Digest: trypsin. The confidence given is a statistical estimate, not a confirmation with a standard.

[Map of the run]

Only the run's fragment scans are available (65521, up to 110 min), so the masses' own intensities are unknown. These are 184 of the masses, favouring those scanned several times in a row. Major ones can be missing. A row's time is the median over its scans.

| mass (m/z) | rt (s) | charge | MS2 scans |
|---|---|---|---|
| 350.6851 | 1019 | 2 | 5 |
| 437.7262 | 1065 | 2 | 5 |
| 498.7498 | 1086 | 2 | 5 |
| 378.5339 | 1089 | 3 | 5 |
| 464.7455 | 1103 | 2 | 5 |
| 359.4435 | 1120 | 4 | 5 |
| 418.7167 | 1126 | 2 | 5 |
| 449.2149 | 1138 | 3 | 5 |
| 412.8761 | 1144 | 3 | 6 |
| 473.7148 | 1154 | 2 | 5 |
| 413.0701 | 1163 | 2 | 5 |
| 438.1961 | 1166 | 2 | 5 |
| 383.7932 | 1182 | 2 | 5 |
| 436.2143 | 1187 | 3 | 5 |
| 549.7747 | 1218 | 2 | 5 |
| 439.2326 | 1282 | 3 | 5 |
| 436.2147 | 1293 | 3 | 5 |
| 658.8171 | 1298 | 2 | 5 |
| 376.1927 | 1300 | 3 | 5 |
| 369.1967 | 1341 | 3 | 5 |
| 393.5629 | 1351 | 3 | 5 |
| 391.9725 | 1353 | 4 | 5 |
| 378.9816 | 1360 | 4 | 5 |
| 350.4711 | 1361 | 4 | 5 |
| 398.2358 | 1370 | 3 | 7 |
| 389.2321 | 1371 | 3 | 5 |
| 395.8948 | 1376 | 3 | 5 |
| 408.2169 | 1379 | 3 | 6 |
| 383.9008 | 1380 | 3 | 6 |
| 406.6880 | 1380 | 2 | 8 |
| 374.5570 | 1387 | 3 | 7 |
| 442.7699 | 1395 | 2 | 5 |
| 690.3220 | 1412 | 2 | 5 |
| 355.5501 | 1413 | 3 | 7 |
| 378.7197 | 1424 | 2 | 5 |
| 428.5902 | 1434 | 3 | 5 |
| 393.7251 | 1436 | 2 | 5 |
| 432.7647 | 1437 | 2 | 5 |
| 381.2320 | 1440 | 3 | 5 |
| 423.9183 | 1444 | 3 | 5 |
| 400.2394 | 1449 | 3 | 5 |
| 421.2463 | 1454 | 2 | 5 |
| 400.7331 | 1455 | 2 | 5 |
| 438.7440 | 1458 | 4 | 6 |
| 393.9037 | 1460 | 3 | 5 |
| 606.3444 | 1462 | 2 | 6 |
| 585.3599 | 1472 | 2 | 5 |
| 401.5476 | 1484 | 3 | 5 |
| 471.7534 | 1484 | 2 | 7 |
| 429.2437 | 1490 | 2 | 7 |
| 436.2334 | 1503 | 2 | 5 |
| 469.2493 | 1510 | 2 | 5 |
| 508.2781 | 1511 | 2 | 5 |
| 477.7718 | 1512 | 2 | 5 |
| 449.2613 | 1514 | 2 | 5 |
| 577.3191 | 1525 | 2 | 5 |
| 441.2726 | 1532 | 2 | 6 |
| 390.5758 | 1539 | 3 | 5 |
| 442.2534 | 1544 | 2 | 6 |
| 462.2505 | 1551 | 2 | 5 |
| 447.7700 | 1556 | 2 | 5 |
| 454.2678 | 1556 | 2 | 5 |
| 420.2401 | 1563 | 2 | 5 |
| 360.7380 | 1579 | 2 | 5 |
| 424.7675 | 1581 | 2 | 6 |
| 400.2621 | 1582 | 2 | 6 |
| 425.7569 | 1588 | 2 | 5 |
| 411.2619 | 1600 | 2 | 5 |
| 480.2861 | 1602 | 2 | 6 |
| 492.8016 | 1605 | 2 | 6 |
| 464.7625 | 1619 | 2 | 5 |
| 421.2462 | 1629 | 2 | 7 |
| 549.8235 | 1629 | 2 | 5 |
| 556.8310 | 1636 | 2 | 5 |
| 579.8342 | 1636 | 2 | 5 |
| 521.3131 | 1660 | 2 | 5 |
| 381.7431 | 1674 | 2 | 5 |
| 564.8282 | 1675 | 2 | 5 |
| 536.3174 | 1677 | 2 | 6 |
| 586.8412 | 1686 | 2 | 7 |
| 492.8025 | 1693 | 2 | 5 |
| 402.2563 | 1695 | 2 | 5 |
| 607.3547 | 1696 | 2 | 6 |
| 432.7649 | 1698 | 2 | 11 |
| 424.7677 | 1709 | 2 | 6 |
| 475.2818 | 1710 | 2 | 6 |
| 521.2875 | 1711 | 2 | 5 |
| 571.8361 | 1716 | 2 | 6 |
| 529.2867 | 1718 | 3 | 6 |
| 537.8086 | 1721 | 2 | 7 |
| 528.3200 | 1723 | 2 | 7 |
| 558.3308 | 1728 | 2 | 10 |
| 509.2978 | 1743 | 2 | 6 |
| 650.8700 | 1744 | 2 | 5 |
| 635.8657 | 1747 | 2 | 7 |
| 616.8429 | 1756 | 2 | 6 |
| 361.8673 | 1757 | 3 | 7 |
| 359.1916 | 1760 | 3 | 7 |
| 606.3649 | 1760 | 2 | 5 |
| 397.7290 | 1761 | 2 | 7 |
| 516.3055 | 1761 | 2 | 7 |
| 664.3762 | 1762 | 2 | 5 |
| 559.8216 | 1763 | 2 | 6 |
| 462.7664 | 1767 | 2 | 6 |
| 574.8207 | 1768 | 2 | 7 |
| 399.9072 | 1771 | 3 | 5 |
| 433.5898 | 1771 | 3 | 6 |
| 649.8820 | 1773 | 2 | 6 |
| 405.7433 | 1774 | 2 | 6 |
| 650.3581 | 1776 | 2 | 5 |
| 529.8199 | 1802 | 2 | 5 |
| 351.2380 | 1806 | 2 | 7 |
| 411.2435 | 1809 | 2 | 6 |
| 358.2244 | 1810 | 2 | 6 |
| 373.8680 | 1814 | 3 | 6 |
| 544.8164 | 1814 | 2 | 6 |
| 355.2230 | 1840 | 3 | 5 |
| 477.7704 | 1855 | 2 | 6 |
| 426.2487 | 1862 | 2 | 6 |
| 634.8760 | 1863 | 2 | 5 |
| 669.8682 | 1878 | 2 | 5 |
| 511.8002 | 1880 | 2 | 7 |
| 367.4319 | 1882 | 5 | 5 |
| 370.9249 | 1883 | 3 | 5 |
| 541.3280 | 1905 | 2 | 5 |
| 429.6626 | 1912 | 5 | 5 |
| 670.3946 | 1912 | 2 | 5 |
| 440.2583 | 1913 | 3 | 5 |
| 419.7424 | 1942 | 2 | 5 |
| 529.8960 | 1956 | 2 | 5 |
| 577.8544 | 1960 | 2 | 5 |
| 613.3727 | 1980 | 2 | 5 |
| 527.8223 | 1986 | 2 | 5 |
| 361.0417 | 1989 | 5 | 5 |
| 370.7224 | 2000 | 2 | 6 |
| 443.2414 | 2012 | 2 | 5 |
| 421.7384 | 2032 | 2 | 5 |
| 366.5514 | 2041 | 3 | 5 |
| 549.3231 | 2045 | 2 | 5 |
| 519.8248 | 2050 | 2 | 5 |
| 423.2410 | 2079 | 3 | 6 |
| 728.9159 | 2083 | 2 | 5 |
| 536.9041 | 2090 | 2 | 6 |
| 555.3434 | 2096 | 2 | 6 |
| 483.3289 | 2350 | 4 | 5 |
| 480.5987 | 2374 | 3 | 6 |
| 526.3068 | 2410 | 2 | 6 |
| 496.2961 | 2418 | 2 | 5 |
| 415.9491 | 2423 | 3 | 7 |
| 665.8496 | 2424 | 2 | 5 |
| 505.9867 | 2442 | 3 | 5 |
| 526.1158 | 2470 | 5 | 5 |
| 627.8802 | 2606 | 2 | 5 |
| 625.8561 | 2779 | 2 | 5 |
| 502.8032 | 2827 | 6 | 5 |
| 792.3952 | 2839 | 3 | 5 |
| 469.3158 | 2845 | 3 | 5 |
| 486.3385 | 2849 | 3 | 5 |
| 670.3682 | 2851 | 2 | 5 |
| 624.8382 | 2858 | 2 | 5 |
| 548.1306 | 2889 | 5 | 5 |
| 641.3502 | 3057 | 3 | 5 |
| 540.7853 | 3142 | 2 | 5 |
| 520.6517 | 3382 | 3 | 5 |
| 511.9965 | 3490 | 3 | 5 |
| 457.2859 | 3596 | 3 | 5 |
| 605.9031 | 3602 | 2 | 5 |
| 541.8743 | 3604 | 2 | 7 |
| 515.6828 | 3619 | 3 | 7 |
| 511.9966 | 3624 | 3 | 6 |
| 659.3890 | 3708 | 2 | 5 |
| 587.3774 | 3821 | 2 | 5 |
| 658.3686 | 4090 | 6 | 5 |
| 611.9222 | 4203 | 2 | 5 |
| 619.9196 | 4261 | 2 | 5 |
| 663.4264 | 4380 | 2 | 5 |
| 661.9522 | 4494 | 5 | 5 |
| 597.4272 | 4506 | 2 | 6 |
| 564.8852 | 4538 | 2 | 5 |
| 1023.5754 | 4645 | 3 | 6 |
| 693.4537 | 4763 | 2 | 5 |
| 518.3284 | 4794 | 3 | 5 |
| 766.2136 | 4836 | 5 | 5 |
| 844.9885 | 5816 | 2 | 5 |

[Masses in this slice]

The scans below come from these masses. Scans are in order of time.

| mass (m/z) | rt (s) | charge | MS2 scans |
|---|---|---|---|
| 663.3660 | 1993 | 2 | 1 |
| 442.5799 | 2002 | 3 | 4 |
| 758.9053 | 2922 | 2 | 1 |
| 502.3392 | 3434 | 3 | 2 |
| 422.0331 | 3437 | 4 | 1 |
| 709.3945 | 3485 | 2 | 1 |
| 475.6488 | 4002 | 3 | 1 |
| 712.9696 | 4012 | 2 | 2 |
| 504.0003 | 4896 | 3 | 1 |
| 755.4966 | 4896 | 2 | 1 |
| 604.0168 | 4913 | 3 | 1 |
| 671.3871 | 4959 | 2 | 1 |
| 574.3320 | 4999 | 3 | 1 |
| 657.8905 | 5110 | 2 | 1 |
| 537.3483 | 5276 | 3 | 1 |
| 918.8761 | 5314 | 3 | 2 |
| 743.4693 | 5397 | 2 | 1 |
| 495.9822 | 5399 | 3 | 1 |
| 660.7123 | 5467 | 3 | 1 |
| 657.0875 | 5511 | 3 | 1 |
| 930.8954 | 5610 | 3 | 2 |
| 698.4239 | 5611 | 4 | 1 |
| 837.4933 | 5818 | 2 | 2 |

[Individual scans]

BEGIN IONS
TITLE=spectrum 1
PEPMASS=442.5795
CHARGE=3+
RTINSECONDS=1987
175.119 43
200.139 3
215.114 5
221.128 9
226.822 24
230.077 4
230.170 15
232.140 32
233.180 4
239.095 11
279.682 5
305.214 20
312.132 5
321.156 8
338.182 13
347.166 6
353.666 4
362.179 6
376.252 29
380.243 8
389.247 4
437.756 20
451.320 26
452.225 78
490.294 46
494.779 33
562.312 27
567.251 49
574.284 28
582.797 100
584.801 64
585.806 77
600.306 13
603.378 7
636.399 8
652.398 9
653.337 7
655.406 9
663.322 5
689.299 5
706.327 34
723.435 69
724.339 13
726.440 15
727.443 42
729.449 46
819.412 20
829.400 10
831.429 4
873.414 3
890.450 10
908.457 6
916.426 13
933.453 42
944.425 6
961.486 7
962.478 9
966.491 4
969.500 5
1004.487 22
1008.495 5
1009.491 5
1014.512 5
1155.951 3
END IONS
Peptide matches: {"[+304.2071]-ANLRDNYR": "99%"}
Peaks accounted for:
y1 175.119
intact tag 305.214
y2-NH3 321.156
y2 338.182
y5-NH3^2 353.666
y5^2 362.179
b1 376.252
b4^2 380.243
b5^2 437.756
y3 452.225
b2 490.294
b6^2 494.779
y4 567.251
b3 603.378
y5-NH3 706.327
y6-NH3 819.412
y7-NH3 933.453

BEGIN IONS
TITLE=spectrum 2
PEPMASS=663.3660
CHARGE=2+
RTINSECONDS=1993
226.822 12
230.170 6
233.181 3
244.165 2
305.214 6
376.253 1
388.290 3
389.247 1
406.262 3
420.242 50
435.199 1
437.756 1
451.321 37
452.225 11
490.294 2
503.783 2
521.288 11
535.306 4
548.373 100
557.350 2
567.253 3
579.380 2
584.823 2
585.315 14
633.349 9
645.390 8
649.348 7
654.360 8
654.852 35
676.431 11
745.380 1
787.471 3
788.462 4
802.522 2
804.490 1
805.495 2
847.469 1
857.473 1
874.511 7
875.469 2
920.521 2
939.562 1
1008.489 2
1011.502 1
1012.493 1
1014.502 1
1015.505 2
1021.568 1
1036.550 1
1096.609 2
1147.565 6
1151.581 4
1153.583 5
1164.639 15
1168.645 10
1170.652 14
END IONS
The same neutral mass as scan 1, at another charge and at about the same time. Shared peaks include scan 1's b1, b2, b5^2, y3 and y4.
Peptide matches: {"[+304.2071]-ANLRDNYR": "95%"}
Peaks accounted for:
intact tag 305.214
b1 376.253
y3-NH3 435.199
b5^2 437.756
y3 452.225
b2 490.294
y4 567.253
p-H2O^2 654.360
p-NH3^2 654.852
b5-NH3 857.473
b5 874.511

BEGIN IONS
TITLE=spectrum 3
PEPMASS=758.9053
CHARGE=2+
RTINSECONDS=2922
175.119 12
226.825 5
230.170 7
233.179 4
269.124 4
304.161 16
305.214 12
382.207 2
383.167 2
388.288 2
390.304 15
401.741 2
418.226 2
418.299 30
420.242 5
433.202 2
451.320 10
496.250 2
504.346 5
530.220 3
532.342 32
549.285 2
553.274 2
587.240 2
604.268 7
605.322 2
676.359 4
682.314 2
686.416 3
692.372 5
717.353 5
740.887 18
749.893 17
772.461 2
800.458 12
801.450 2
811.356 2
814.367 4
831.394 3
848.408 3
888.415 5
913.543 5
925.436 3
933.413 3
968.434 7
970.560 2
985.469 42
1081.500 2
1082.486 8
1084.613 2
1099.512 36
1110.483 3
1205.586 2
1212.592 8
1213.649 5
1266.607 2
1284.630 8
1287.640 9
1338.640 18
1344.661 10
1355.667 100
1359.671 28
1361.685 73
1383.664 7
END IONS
Peptide matches: {"[+304.2071]-INPGNIGNEER": "99%"}
Peaks accounted for:
y1 175.119
internal NPG 269.124
y2 304.161
intact tag 305.214
internal PGNI 382.207
internal NPGN 383.167
a1 390.304
b1 418.299
y3 433.202
a2 504.346
y4-NH3 530.220
b2 532.342
internal PGNIGN 553.274
y5-NH3 587.240
y5 604.268
b4 686.416
y6 717.353
p-H2O^2 749.893
a5 772.461
b5 800.458
y7-NH3 814.367
y7 831.394
y8 888.415
b6 913.543
y9-NH3 968.434
b7 970.560
y9 985.469
y10-H2O 1081.500
y10-NH3 1082.486
b8 1084.613
y10 1099.512
b9 1213.649

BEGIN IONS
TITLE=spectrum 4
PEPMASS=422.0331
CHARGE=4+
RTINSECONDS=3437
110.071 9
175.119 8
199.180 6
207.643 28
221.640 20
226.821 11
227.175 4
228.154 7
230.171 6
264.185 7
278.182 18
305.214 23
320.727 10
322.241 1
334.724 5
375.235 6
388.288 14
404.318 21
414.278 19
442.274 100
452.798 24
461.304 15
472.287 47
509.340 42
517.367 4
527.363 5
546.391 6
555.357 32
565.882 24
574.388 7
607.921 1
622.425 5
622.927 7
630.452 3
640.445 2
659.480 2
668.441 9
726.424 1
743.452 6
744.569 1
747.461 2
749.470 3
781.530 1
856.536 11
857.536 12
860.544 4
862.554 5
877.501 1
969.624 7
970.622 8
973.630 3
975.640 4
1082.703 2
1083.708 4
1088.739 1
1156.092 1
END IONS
Peptide matches: {"[+304.2071]-HLIIK[+304.2071]PLSR": "99%"}
Peaks accounted for:
imm H 110.071
y1 175.119
internal LI-CO 199.180
b1^2 221.640
internal LI 227.175
b2^2 278.182
intact tag 305.214
b3^2 334.724
y3 375.235
a1 414.278
b1 442.274
y5^2 452.798
y4 472.287
y6^2 509.340
a2 527.363
internal IK[+304.2071] 546.391
b2 555.357
y7^2 565.882
y8^2 622.425
y8^2 iso1 622.927
a3 640.445
internal IIK[+304.2071] 659.480
b3 668.441
b4 781.530

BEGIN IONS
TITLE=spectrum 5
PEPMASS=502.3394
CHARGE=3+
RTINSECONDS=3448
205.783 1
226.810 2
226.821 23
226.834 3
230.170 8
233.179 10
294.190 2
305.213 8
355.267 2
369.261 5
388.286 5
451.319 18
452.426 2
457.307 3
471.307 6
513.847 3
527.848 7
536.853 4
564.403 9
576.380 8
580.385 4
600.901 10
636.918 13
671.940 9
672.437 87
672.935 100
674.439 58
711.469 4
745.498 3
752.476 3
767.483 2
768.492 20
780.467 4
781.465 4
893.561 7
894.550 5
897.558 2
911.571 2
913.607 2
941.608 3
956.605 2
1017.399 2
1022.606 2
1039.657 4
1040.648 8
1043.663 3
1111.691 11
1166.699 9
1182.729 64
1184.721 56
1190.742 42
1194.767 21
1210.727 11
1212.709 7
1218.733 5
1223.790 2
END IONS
Peptide matches: no confident match

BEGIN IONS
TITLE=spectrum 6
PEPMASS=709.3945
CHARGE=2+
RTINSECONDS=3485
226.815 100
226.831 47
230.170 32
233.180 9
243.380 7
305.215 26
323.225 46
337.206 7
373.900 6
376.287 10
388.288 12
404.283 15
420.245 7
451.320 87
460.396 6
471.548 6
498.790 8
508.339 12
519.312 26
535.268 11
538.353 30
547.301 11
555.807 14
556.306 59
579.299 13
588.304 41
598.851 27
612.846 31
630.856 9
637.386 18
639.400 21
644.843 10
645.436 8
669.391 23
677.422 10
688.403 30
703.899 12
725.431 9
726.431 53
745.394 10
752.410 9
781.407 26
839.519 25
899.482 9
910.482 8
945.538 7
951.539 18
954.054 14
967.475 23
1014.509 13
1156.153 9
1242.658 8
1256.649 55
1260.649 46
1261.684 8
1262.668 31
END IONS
Peptide matches: {"[+304.2071]-VDFDADK[+304.2071]": "98%"}
Peaks accounted for:
intact tag 305.215
a1 376.287
b1 404.283
y1 451.320
b2 519.312
y3 637.386
y4 752.410
b4 781.407
y5 899.482
b6 967.475
y6 1014.509

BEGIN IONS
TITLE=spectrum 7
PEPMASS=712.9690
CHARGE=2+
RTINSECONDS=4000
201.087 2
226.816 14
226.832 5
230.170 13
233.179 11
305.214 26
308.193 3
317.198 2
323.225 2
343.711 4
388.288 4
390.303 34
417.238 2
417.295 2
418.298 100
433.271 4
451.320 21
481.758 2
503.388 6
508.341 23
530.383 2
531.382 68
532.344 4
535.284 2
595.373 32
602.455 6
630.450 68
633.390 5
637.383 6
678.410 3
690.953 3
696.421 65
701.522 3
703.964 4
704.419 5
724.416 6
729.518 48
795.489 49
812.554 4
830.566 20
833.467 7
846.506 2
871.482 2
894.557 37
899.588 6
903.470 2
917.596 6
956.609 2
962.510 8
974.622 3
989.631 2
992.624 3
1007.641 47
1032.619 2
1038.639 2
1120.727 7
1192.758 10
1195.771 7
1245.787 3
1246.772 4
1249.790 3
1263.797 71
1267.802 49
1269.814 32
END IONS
Peptide matches: {"[+304.2071]-IIVVTSGK[+304.2071]": "99%"}
Peaks accounted for:
intact tag 305.214
a1 390.303
b1 418.298
y1 451.320
a2 503.388
y2 508.341
b2 531.382
y3 595.373
a3 602.455
b3 630.450
y4-H2O 678.410
y4 696.421
a4 701.522
p-H2O^2 703.964
b4 729.518
y5 795.489
b5-H2O 812.554
b5 830.566
y6 894.557
b6-H2O 899.588
b6 917.596
b7-H2O 956.609
b7 974.622
y7-H2O 989.631
y7 1007.641

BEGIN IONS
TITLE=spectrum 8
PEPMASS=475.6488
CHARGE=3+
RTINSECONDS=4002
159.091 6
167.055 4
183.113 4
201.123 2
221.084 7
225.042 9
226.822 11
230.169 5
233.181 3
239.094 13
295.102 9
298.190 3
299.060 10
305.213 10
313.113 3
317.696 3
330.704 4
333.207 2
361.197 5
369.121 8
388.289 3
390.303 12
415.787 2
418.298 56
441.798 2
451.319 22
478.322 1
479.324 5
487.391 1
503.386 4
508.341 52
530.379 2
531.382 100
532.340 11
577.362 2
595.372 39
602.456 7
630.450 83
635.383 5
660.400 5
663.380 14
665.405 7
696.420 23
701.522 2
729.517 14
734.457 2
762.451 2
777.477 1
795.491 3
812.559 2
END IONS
The same neutral mass as scan 7, in a different charge state and at about the same time. Shared peaks include that scan's b2, b3, b4, y1, y2, y3, y4 and y5.
Peptide matches: {"[+304.2071]-IIVVTSGK[+304.2071]": "99%"}
Peaks accounted for:
internal VT-H2O 183.113
internal VT 201.123
y3^2 298.190
intact tag 305.213
a1 390.303
b1 418.298
y1 451.319
a2 503.386
y2 508.341
b2 531.382
y3-H2O 577.362
y3 595.372
a3 602.456
b3 630.450
y4 696.420
a4 701.522
b4 729.517
y5-H2O 777.477
y5 795.491
b5-H2O 812.559

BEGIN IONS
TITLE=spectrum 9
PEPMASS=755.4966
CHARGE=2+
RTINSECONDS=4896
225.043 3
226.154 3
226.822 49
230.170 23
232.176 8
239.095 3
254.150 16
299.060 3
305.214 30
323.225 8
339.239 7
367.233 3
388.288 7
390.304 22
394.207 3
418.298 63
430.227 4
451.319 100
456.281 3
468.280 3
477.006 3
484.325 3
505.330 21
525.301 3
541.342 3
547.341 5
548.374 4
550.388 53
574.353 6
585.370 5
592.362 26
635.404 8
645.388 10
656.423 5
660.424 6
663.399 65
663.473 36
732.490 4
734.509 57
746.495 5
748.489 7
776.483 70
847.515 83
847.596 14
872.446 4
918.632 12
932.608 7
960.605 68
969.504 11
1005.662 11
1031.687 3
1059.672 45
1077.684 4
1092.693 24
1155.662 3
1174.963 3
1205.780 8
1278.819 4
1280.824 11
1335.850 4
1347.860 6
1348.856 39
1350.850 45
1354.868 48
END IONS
Peptide matches: {"[+304.2071]-LSSAIALVK[+304.2071]": "99%"}
Peaks accounted for:
intact tag 305.214
a1 390.304
b1 418.298
y1 451.319
b2 505.330
y2 550.388
b3-H2O 574.353
b3 592.362
a4 635.404
b4-H2O 645.388
b4 663.399
y3 663.473
y4 734.509
p-H2O^2 746.495
a5 748.489
b5 776.483
b6 847.515
y5 847.596
y6 918.632
a7 932.608
b7 960.605
y7 1005.662
b8 1059.672
y8 1092.693

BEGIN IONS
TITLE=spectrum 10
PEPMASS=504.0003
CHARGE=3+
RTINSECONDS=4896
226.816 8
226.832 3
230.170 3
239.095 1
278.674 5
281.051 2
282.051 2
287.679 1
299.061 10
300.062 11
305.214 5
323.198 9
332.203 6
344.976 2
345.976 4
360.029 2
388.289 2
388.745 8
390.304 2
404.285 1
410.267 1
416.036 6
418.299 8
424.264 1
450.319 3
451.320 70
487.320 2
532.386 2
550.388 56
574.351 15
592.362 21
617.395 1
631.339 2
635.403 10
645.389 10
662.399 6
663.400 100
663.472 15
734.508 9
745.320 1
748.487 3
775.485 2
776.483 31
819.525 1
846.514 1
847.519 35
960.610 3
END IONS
The same neutral mass as scan 9, at another charge and at about the same time. Shared peaks include scan 9's b4, b5, b6, b7, y1, y2, y3 and y4.
Peptide matches: {"[+304.2071]-LSSAIALVK[+304.2071]": "99%"}
Peaks accounted for:
intact tag 305.214
a1 390.304
b1 418.299
y1 451.320
b2-H2O 487.320
y2 550.388
b3-H2O 574.351
b3 592.362
a4 635.403
b4-H2O 645.389
b4 663.400
y3 663.472
y4 734.508
a5 748.487
b5 776.483
a6 819.525
b6 847.519
b7 960.610

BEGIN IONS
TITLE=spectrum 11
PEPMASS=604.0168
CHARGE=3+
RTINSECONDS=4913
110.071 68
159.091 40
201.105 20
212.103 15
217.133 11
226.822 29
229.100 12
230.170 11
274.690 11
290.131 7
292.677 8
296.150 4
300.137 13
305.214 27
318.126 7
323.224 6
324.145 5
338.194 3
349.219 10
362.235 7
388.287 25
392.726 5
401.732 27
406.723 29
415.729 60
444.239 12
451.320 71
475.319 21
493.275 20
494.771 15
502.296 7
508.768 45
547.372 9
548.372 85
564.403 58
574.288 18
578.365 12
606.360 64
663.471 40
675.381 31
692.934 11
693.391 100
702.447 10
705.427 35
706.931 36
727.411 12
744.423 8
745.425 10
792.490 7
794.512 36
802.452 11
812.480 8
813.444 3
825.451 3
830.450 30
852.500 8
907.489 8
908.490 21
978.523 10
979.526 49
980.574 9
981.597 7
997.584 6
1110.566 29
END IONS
Peptide matches: {"[+304.2071]-GMLSHWMVIK[+304.2071]": "99%"}
Peaks accounted for:
imm H 110.071
imm W 159.091
internal WM-CO 290.131
internal HW-CO 296.150
intact tag 305.214
internal WM 318.126
internal HW 324.145
b1 362.235
b5-H2O^2 406.723
b5^2 415.729
y1 451.320
b2 493.275
b6^2 508.768
y2-NH3 547.372
y2 564.403
b7^2 574.288
a3 578.365
b3 606.360
y3 663.471
b4-H2O 675.381
b4 693.391
y4 794.512
a5 802.452
b5 830.450

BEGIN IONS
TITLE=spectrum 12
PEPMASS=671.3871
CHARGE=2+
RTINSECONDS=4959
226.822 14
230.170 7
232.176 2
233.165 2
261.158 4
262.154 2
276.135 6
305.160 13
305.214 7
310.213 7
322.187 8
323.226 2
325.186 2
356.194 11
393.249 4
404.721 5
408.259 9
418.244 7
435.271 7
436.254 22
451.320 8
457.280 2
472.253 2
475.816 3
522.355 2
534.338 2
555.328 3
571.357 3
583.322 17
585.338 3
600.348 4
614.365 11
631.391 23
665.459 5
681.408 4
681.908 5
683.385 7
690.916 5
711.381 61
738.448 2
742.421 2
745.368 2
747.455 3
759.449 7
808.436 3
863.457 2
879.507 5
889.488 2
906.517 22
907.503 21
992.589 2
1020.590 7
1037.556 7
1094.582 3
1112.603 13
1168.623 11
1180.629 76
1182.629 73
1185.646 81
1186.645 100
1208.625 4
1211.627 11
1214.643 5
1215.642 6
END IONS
Peptide matches: {"[+304.2071]-MFQPVIFR": "99%"}
Peaks accounted for:
y2-NH3 305.160
intact tag 305.214
internal PVI 310.213
y2 322.187
internal QPV 325.186
a1 408.259
y3-NH3 418.244
y3 435.271
b1 436.254
internal PVIF 457.280
internal FQPV 472.253
y4 534.338
a2 555.328
b2 583.322
y5-NH3 614.365
y5 631.391
a3 683.385
b3 711.381
y6-NH3 742.421
y6 759.449
b4 808.436
a5 879.507
b5-H2O 889.488
y7 906.517
b5 907.503
a6 992.589
b6 1020.590

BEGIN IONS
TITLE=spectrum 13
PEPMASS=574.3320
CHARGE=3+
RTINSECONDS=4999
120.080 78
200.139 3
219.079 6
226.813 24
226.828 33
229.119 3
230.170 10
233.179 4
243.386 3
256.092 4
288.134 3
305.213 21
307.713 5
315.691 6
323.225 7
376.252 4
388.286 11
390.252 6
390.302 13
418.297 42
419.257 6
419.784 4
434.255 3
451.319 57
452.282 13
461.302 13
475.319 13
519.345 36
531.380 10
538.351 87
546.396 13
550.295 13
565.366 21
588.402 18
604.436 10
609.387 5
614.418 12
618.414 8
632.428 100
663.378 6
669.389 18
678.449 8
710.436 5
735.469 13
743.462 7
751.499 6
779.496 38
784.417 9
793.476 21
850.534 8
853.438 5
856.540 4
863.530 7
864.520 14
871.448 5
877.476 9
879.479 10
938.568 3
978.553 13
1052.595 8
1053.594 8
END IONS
Peptide matches: {"[+304.2071]-LTLFASDMSK[+304.2071]": "99%"}
Peaks accounted for:
imm F 120.080
internal MS 219.079
intact tag 305.213
a1 390.302
b1 418.297
y1 451.319
b2 519.345
y2 538.351
a3 604.436
b3-H2O 614.418
b3 632.428
y3 669.389
a4 751.499
b4 779.496
y4 784.417
b5 850.534
y5-H2O 853.438
y5 871.448
b7 1052.595
b7 iso1 1053.594

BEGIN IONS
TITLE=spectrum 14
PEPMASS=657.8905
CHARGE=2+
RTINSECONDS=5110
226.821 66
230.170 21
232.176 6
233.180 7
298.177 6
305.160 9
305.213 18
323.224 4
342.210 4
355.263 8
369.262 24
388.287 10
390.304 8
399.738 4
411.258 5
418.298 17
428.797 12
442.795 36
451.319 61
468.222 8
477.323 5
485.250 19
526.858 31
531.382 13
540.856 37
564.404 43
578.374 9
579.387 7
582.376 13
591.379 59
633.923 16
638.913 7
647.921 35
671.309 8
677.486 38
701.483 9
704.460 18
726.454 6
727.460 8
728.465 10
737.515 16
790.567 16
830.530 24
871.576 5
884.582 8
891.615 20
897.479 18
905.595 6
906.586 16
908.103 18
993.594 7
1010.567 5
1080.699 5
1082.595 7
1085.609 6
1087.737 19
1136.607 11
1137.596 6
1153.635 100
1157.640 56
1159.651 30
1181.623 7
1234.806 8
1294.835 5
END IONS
Peptide matches: {"[+304.2071]-ILLGEYFR": "90%"}
Peaks accounted for:
y2-NH3 305.160
intact tag 305.213
a1 390.304
b1 418.298
y3-NH3 468.222
y3 485.250
b2 531.382
y5 671.309
b4 701.483
b5 830.530
y7 897.479
b6 993.594
Likely also present: [+304.2071]-K[+304.2071]FPVTILLK[+304.2071] [z=3] - y1 451.319, y2 564.404, y3 677.486, y4 790.567, b2 884.582, y5 891.615, b4 1080.699, y7 1087.737, y8 1234.806, b6 1294.835

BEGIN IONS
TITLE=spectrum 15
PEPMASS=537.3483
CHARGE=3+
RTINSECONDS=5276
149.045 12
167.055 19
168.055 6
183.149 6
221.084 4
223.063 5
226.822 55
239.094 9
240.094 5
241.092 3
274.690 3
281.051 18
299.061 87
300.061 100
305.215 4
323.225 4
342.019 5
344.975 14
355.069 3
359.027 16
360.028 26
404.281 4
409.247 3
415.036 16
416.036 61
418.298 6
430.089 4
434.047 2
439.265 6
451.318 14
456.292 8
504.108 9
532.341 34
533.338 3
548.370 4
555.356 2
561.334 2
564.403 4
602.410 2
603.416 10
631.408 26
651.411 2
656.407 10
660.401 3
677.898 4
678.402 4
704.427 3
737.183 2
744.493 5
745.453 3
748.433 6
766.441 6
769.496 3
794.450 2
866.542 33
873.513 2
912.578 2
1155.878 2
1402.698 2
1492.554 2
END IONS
Peptide matches: {"[+304.2071]-LNVIPITVPALR": "98%"}
Peaks accounted for:
intact tag 305.215
b1 418.298
y4-NH3 439.265
y4 456.292
b2 532.341
y5 555.356
a3 603.416
b3 631.408
y6 656.407
b4 744.493
y7 769.496
y8 866.542

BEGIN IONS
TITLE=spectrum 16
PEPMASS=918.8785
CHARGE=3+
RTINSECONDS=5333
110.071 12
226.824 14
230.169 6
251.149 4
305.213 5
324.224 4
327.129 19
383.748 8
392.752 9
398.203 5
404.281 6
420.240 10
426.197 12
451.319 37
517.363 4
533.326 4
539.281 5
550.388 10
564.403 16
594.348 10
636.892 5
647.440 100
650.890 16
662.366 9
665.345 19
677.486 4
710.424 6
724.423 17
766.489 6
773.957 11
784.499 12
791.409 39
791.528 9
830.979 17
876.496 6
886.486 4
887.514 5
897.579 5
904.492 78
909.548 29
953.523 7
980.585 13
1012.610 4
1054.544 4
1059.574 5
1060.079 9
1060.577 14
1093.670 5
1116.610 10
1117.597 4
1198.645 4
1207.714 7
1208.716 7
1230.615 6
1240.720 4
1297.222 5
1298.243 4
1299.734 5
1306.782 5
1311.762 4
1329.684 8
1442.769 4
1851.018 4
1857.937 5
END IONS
Peptide matches: {"[+304.2071]-K[+304.2071]ETYGLFVNIAPGVTGLLPR with an M+1 precursor": "90%"}
Peaks accounted for:
intact tag 305.213
b5^2 594.348
b6^2 650.890
b7^2 724.423
b8^2 773.957
b9^2 830.979
b10^2 887.514
y9 909.548
y10 980.585
y11 1093.670
y12 1207.714
y12 iso1 1208.716
y13 1306.782

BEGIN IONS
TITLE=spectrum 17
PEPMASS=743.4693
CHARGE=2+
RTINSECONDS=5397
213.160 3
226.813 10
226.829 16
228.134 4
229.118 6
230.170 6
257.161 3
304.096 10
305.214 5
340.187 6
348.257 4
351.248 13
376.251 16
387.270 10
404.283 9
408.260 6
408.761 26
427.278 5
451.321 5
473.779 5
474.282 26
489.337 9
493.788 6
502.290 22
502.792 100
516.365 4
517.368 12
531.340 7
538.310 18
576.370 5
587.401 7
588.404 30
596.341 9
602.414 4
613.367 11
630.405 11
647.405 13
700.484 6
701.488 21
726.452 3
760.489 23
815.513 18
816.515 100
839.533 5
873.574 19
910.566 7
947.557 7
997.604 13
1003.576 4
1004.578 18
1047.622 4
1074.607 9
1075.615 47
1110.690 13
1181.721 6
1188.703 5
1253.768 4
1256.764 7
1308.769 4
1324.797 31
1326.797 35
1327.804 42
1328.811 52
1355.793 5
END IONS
Peptide matches: {"[+304.2071]-ALSALIPELVR": "99%"}
Peaks accounted for:
y2-NH3 257.161
intact tag 305.214
a1 348.257
b1 376.251
y3 387.270
b2 489.337
b3 576.370
y5-NH3 596.341
y5 613.367
b4 647.405
y6 726.452
b5 760.489
y7 839.533
b6 873.574
y8 910.566
y9 997.604
y10 1110.690

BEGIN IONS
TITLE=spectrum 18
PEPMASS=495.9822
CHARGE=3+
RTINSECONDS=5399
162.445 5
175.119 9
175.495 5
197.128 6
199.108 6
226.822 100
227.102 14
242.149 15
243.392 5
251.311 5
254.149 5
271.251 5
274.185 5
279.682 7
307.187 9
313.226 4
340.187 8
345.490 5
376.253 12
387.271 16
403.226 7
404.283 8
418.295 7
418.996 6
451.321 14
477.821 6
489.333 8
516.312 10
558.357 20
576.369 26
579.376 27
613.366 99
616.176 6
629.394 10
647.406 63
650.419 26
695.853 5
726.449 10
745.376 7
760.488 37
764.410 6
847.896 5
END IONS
The same neutral mass as scan 17, at another charge and at about the same time. Shared peaks include scan 17's b1, b2, b3, b4, b5, y3, y5 and y6.
Peptide matches: {"[+304.2071]-ALSALIPELVR": "99%"}
Peaks accounted for:
y1 175.119
internal PE-CO 199.108
internal PE 227.102
y2 274.185
y5^2 307.187
internal IPE 340.187
b1 376.253
y3 387.271
b2 489.333
y4 516.312
b3-H2O 558.357
b3 576.369
y5 613.366
b4-H2O 629.394
b4 647.406
y6 726.449
b5 760.488

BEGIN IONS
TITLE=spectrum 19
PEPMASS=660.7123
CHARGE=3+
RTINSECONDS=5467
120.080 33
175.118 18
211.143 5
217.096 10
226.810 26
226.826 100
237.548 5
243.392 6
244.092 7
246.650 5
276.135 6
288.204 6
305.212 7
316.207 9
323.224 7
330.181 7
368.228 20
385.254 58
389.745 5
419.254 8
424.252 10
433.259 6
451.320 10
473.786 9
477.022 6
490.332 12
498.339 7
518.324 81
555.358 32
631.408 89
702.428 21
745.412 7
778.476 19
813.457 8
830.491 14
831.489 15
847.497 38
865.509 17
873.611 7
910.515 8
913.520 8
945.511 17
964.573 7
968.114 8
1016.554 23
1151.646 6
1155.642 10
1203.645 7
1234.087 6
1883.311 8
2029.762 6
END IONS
Peptide matches: {"[+304.2071]-GGVIFSVADQFGIPIR": "99%"}
Peaks accounted for:
imm F 120.080
y1 175.118
internal IP 211.143
internal DQ 244.092
internal QF 276.135
y2 288.204
intact tag 305.212
y3-NH3 368.228
y3 385.254
b2 419.254
a3 490.332
y4 498.339
b3 518.324
y5 555.358
b4 631.408
y6 702.428
b5 778.476
y7-NH3 813.457
y7 830.491
y7 iso1 831.489
b6-H2O 847.497
b6 865.509
y8 945.511
b7 964.573
y9 1016.554

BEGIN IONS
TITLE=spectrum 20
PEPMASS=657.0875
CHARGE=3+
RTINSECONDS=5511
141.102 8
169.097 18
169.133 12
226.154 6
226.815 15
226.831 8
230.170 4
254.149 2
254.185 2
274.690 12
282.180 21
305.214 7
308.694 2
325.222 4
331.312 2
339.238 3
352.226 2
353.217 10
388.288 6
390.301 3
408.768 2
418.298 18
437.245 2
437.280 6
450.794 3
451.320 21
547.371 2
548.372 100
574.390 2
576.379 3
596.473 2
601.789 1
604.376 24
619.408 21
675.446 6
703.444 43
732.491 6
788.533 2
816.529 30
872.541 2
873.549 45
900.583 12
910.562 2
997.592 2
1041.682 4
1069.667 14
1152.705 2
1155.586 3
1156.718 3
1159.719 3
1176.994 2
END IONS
Peptide matches: {"[+304.2071]-LWVLGPVPALAPK[+304.2071]": "99%"}
Peaks accounted for:
internal PA-CO 141.102
internal PA 169.097
internal GPV 254.149
y2^2 274.690
internal PAL 282.180
intact tag 305.214
internal PALA 353.217
a1 390.301
b1 418.298
y6^2 450.794
y1 451.320
y2 548.372
a2 576.379
b2 604.376
y3 619.408
a3 675.446
b3 703.444
y4 732.491
a4 788.533
b4 816.529
b5 873.549
y6 900.583
a7 1041.682
b7 1069.667

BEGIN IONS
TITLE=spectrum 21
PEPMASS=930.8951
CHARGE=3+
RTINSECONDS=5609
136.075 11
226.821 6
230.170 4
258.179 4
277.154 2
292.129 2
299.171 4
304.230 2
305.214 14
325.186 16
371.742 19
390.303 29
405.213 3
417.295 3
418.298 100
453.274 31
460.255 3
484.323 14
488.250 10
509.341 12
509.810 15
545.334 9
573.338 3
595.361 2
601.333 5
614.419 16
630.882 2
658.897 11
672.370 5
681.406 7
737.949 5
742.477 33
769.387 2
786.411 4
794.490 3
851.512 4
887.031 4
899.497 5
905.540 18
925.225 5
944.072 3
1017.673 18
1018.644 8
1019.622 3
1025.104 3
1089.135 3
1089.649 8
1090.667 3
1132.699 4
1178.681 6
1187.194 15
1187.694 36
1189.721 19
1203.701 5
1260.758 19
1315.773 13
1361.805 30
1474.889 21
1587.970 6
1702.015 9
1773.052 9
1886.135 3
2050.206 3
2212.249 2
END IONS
Peptide matches: {"[+304.2071]-IPVQYLANLLTAGDTK[+304.2071]PVLR": "99%"}
Peaks accounted for:
imm Y 136.075
internal YL 277.154
internal QY 292.129
internal LAN 299.171
intact tag 305.214
internal PVQ 325.186
a1 390.303
internal QYL 405.213
b1 418.298
y4 484.323
internal PVQY 488.250
y6^2 509.341
y8^2 595.361
internal PVQYL 601.333
b3 614.419
y9^2 630.882
internal PVQYLA 672.370
y10^2 681.406
y11^2 737.949
b4 742.477
y12^2 794.490
y13^2 851.512
y14^2 887.031
b5 905.540
p-NH3^3 925.225
y6 1017.673
y16^2 1025.104
y17^2 1089.135
y7 1132.699
y19-NH3^2 1178.681
y19^2 1187.194
y19^2 iso1 1187.694
y8 1189.721
b8 1203.701
y9 1260.758
y10 1361.805
y11 1474.889
y12 1587.970
y13 1702.015
y14 1773.052
y15 1886.135

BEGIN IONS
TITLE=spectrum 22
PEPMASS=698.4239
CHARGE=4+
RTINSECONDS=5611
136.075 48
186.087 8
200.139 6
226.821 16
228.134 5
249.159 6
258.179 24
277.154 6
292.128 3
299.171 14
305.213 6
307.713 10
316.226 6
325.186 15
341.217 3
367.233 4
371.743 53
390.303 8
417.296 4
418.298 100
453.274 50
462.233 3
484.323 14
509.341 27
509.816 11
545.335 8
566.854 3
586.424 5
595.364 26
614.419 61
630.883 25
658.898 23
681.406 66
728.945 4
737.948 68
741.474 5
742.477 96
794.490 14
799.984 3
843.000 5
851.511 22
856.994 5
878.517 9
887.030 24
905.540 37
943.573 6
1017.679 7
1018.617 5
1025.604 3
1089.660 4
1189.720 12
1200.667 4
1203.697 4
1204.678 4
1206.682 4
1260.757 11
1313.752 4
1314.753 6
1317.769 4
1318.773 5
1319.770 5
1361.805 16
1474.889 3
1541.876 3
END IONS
Same neutral mass as scan 21, in a different charge state and at about the same time. The peaks in common include scan 21's y9^2, y10, y10^2, y11, y11^2, y12^2, y13^2 and y14^2.
Peptide matches: {"[+304.2071]-IPVQYLANLLTAGDTK[+304.2071]PVLR": "99%"}
Peaks accounted for:
imm Y 136.075
internal AN 186.087
internal VQ-CO 200.139
internal VQ 228.134
internal YL-CO 249.159
internal YL 277.154
internal QY 292.128
internal LAN 299.171
intact tag 305.213
internal PVQ 325.186
internal NLL 341.217
a1 390.303
b1 418.298
internal YLAN 462.233
y4 484.323
y6^2 509.341
y7^2 566.854
a3 586.424
y8^2 595.364
b3 614.419
y9^2 630.883
y10^2 681.406
y11-H2O^2 728.945
y11^2 737.948
b4 742.477
y12^2 794.490
y13-NH3^2 843.000
y13^2 851.511
y14-NH3^2 878.517
y14^2 887.030
b5 905.540
y15^2 943.573
y6 1017.679
b6 1018.617
b7 1089.660
y8 1189.720
b8 1203.697
y9 1260.757
y10 1361.805
y11 1474.889

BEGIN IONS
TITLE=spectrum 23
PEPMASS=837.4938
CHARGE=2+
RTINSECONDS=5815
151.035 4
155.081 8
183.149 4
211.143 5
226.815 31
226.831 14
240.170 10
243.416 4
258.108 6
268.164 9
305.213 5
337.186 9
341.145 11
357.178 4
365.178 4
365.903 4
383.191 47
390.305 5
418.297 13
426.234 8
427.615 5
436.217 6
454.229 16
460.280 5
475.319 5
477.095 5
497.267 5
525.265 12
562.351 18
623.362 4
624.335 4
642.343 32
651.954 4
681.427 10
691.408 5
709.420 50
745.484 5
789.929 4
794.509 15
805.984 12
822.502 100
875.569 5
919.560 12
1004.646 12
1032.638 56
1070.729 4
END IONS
Peptide matches: {"[+304.2071]-IGSFIPIPGIDAAV": "99%"}
Peaks accounted for:
internal PG 155.081
internal IP-CO 183.149
internal IP 211.143
internal DAA 258.108
internal IPG 268.164
intact tag 305.213
y4-H2O 357.178
internal PGID 383.191
a1 390.305
b1 418.297
internal PGIDA 454.229
b2 475.319
internal PGIDAA 525.265
b3 562.351
y7-H2O 624.335
y7 642.343
a4 681.427
b4-H2O 691.408
b4 709.420
a5 794.509
b5 822.502
b6 919.560
a7 1004.646
b7 1032.638

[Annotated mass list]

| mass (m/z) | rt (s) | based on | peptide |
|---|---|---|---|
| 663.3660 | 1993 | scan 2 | [+304.2071]-ANLRDNYR |
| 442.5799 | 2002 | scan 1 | [+304.2071]-ANLRDNYR |
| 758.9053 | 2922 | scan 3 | [+304.2071]-INPGNIGNEER |
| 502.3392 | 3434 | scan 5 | unlabelled |
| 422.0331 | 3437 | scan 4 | [+304.2071]-HLIIK[+304.2071]PLSR |
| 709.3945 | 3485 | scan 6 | [+304.2071]-VDFDADK[+304.2071] |
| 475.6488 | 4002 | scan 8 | [+304.2071]-IIVVTSGK[+304.2071] |
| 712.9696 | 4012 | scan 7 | [+304.2071]-IIVVTSGK[+304.2071] |
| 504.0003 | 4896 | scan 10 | [+304.2071]-LSSAIALVK[+304.2071] |
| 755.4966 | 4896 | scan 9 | [+304.2071]-LSSAIALVK[+304.2071] |
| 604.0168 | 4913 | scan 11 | [+304.2071]-GMLSHWMVIK[+304.2071] |
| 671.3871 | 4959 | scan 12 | [+304.2071]-MFQPVIFR |
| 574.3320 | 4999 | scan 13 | [+304.2071]-LTLFASDMSK[+304.2071] |
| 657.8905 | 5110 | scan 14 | [+304.2071]-ILLGEYFR |
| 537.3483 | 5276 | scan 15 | [+304.2071]-LNVIPITVPALR |
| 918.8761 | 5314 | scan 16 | [+304.2071]-K[+304.2071]ETYGLFVNIAPGVTGLLPR with an M+1 precursor |
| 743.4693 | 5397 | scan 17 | [+304.2071]-ALSALIPELVR |
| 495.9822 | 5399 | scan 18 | [+304.2071]-ALSALIPELVR |
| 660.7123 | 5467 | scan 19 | [+304.2071]-GGVIFSVADQFGIPIR |
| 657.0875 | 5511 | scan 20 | [+304.2071]-LWVLGPVPALAPK[+304.2071] |
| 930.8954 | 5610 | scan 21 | [+304.2071]-IPVQYLANLLTAGDTK[+304.2071]PVLR |
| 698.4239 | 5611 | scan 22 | [+304.2071]-IPVQYLANLLTAGDTK[+304.2071]PVLR |
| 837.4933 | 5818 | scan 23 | [+304.2071]-IGSFIPIPGIDAAV |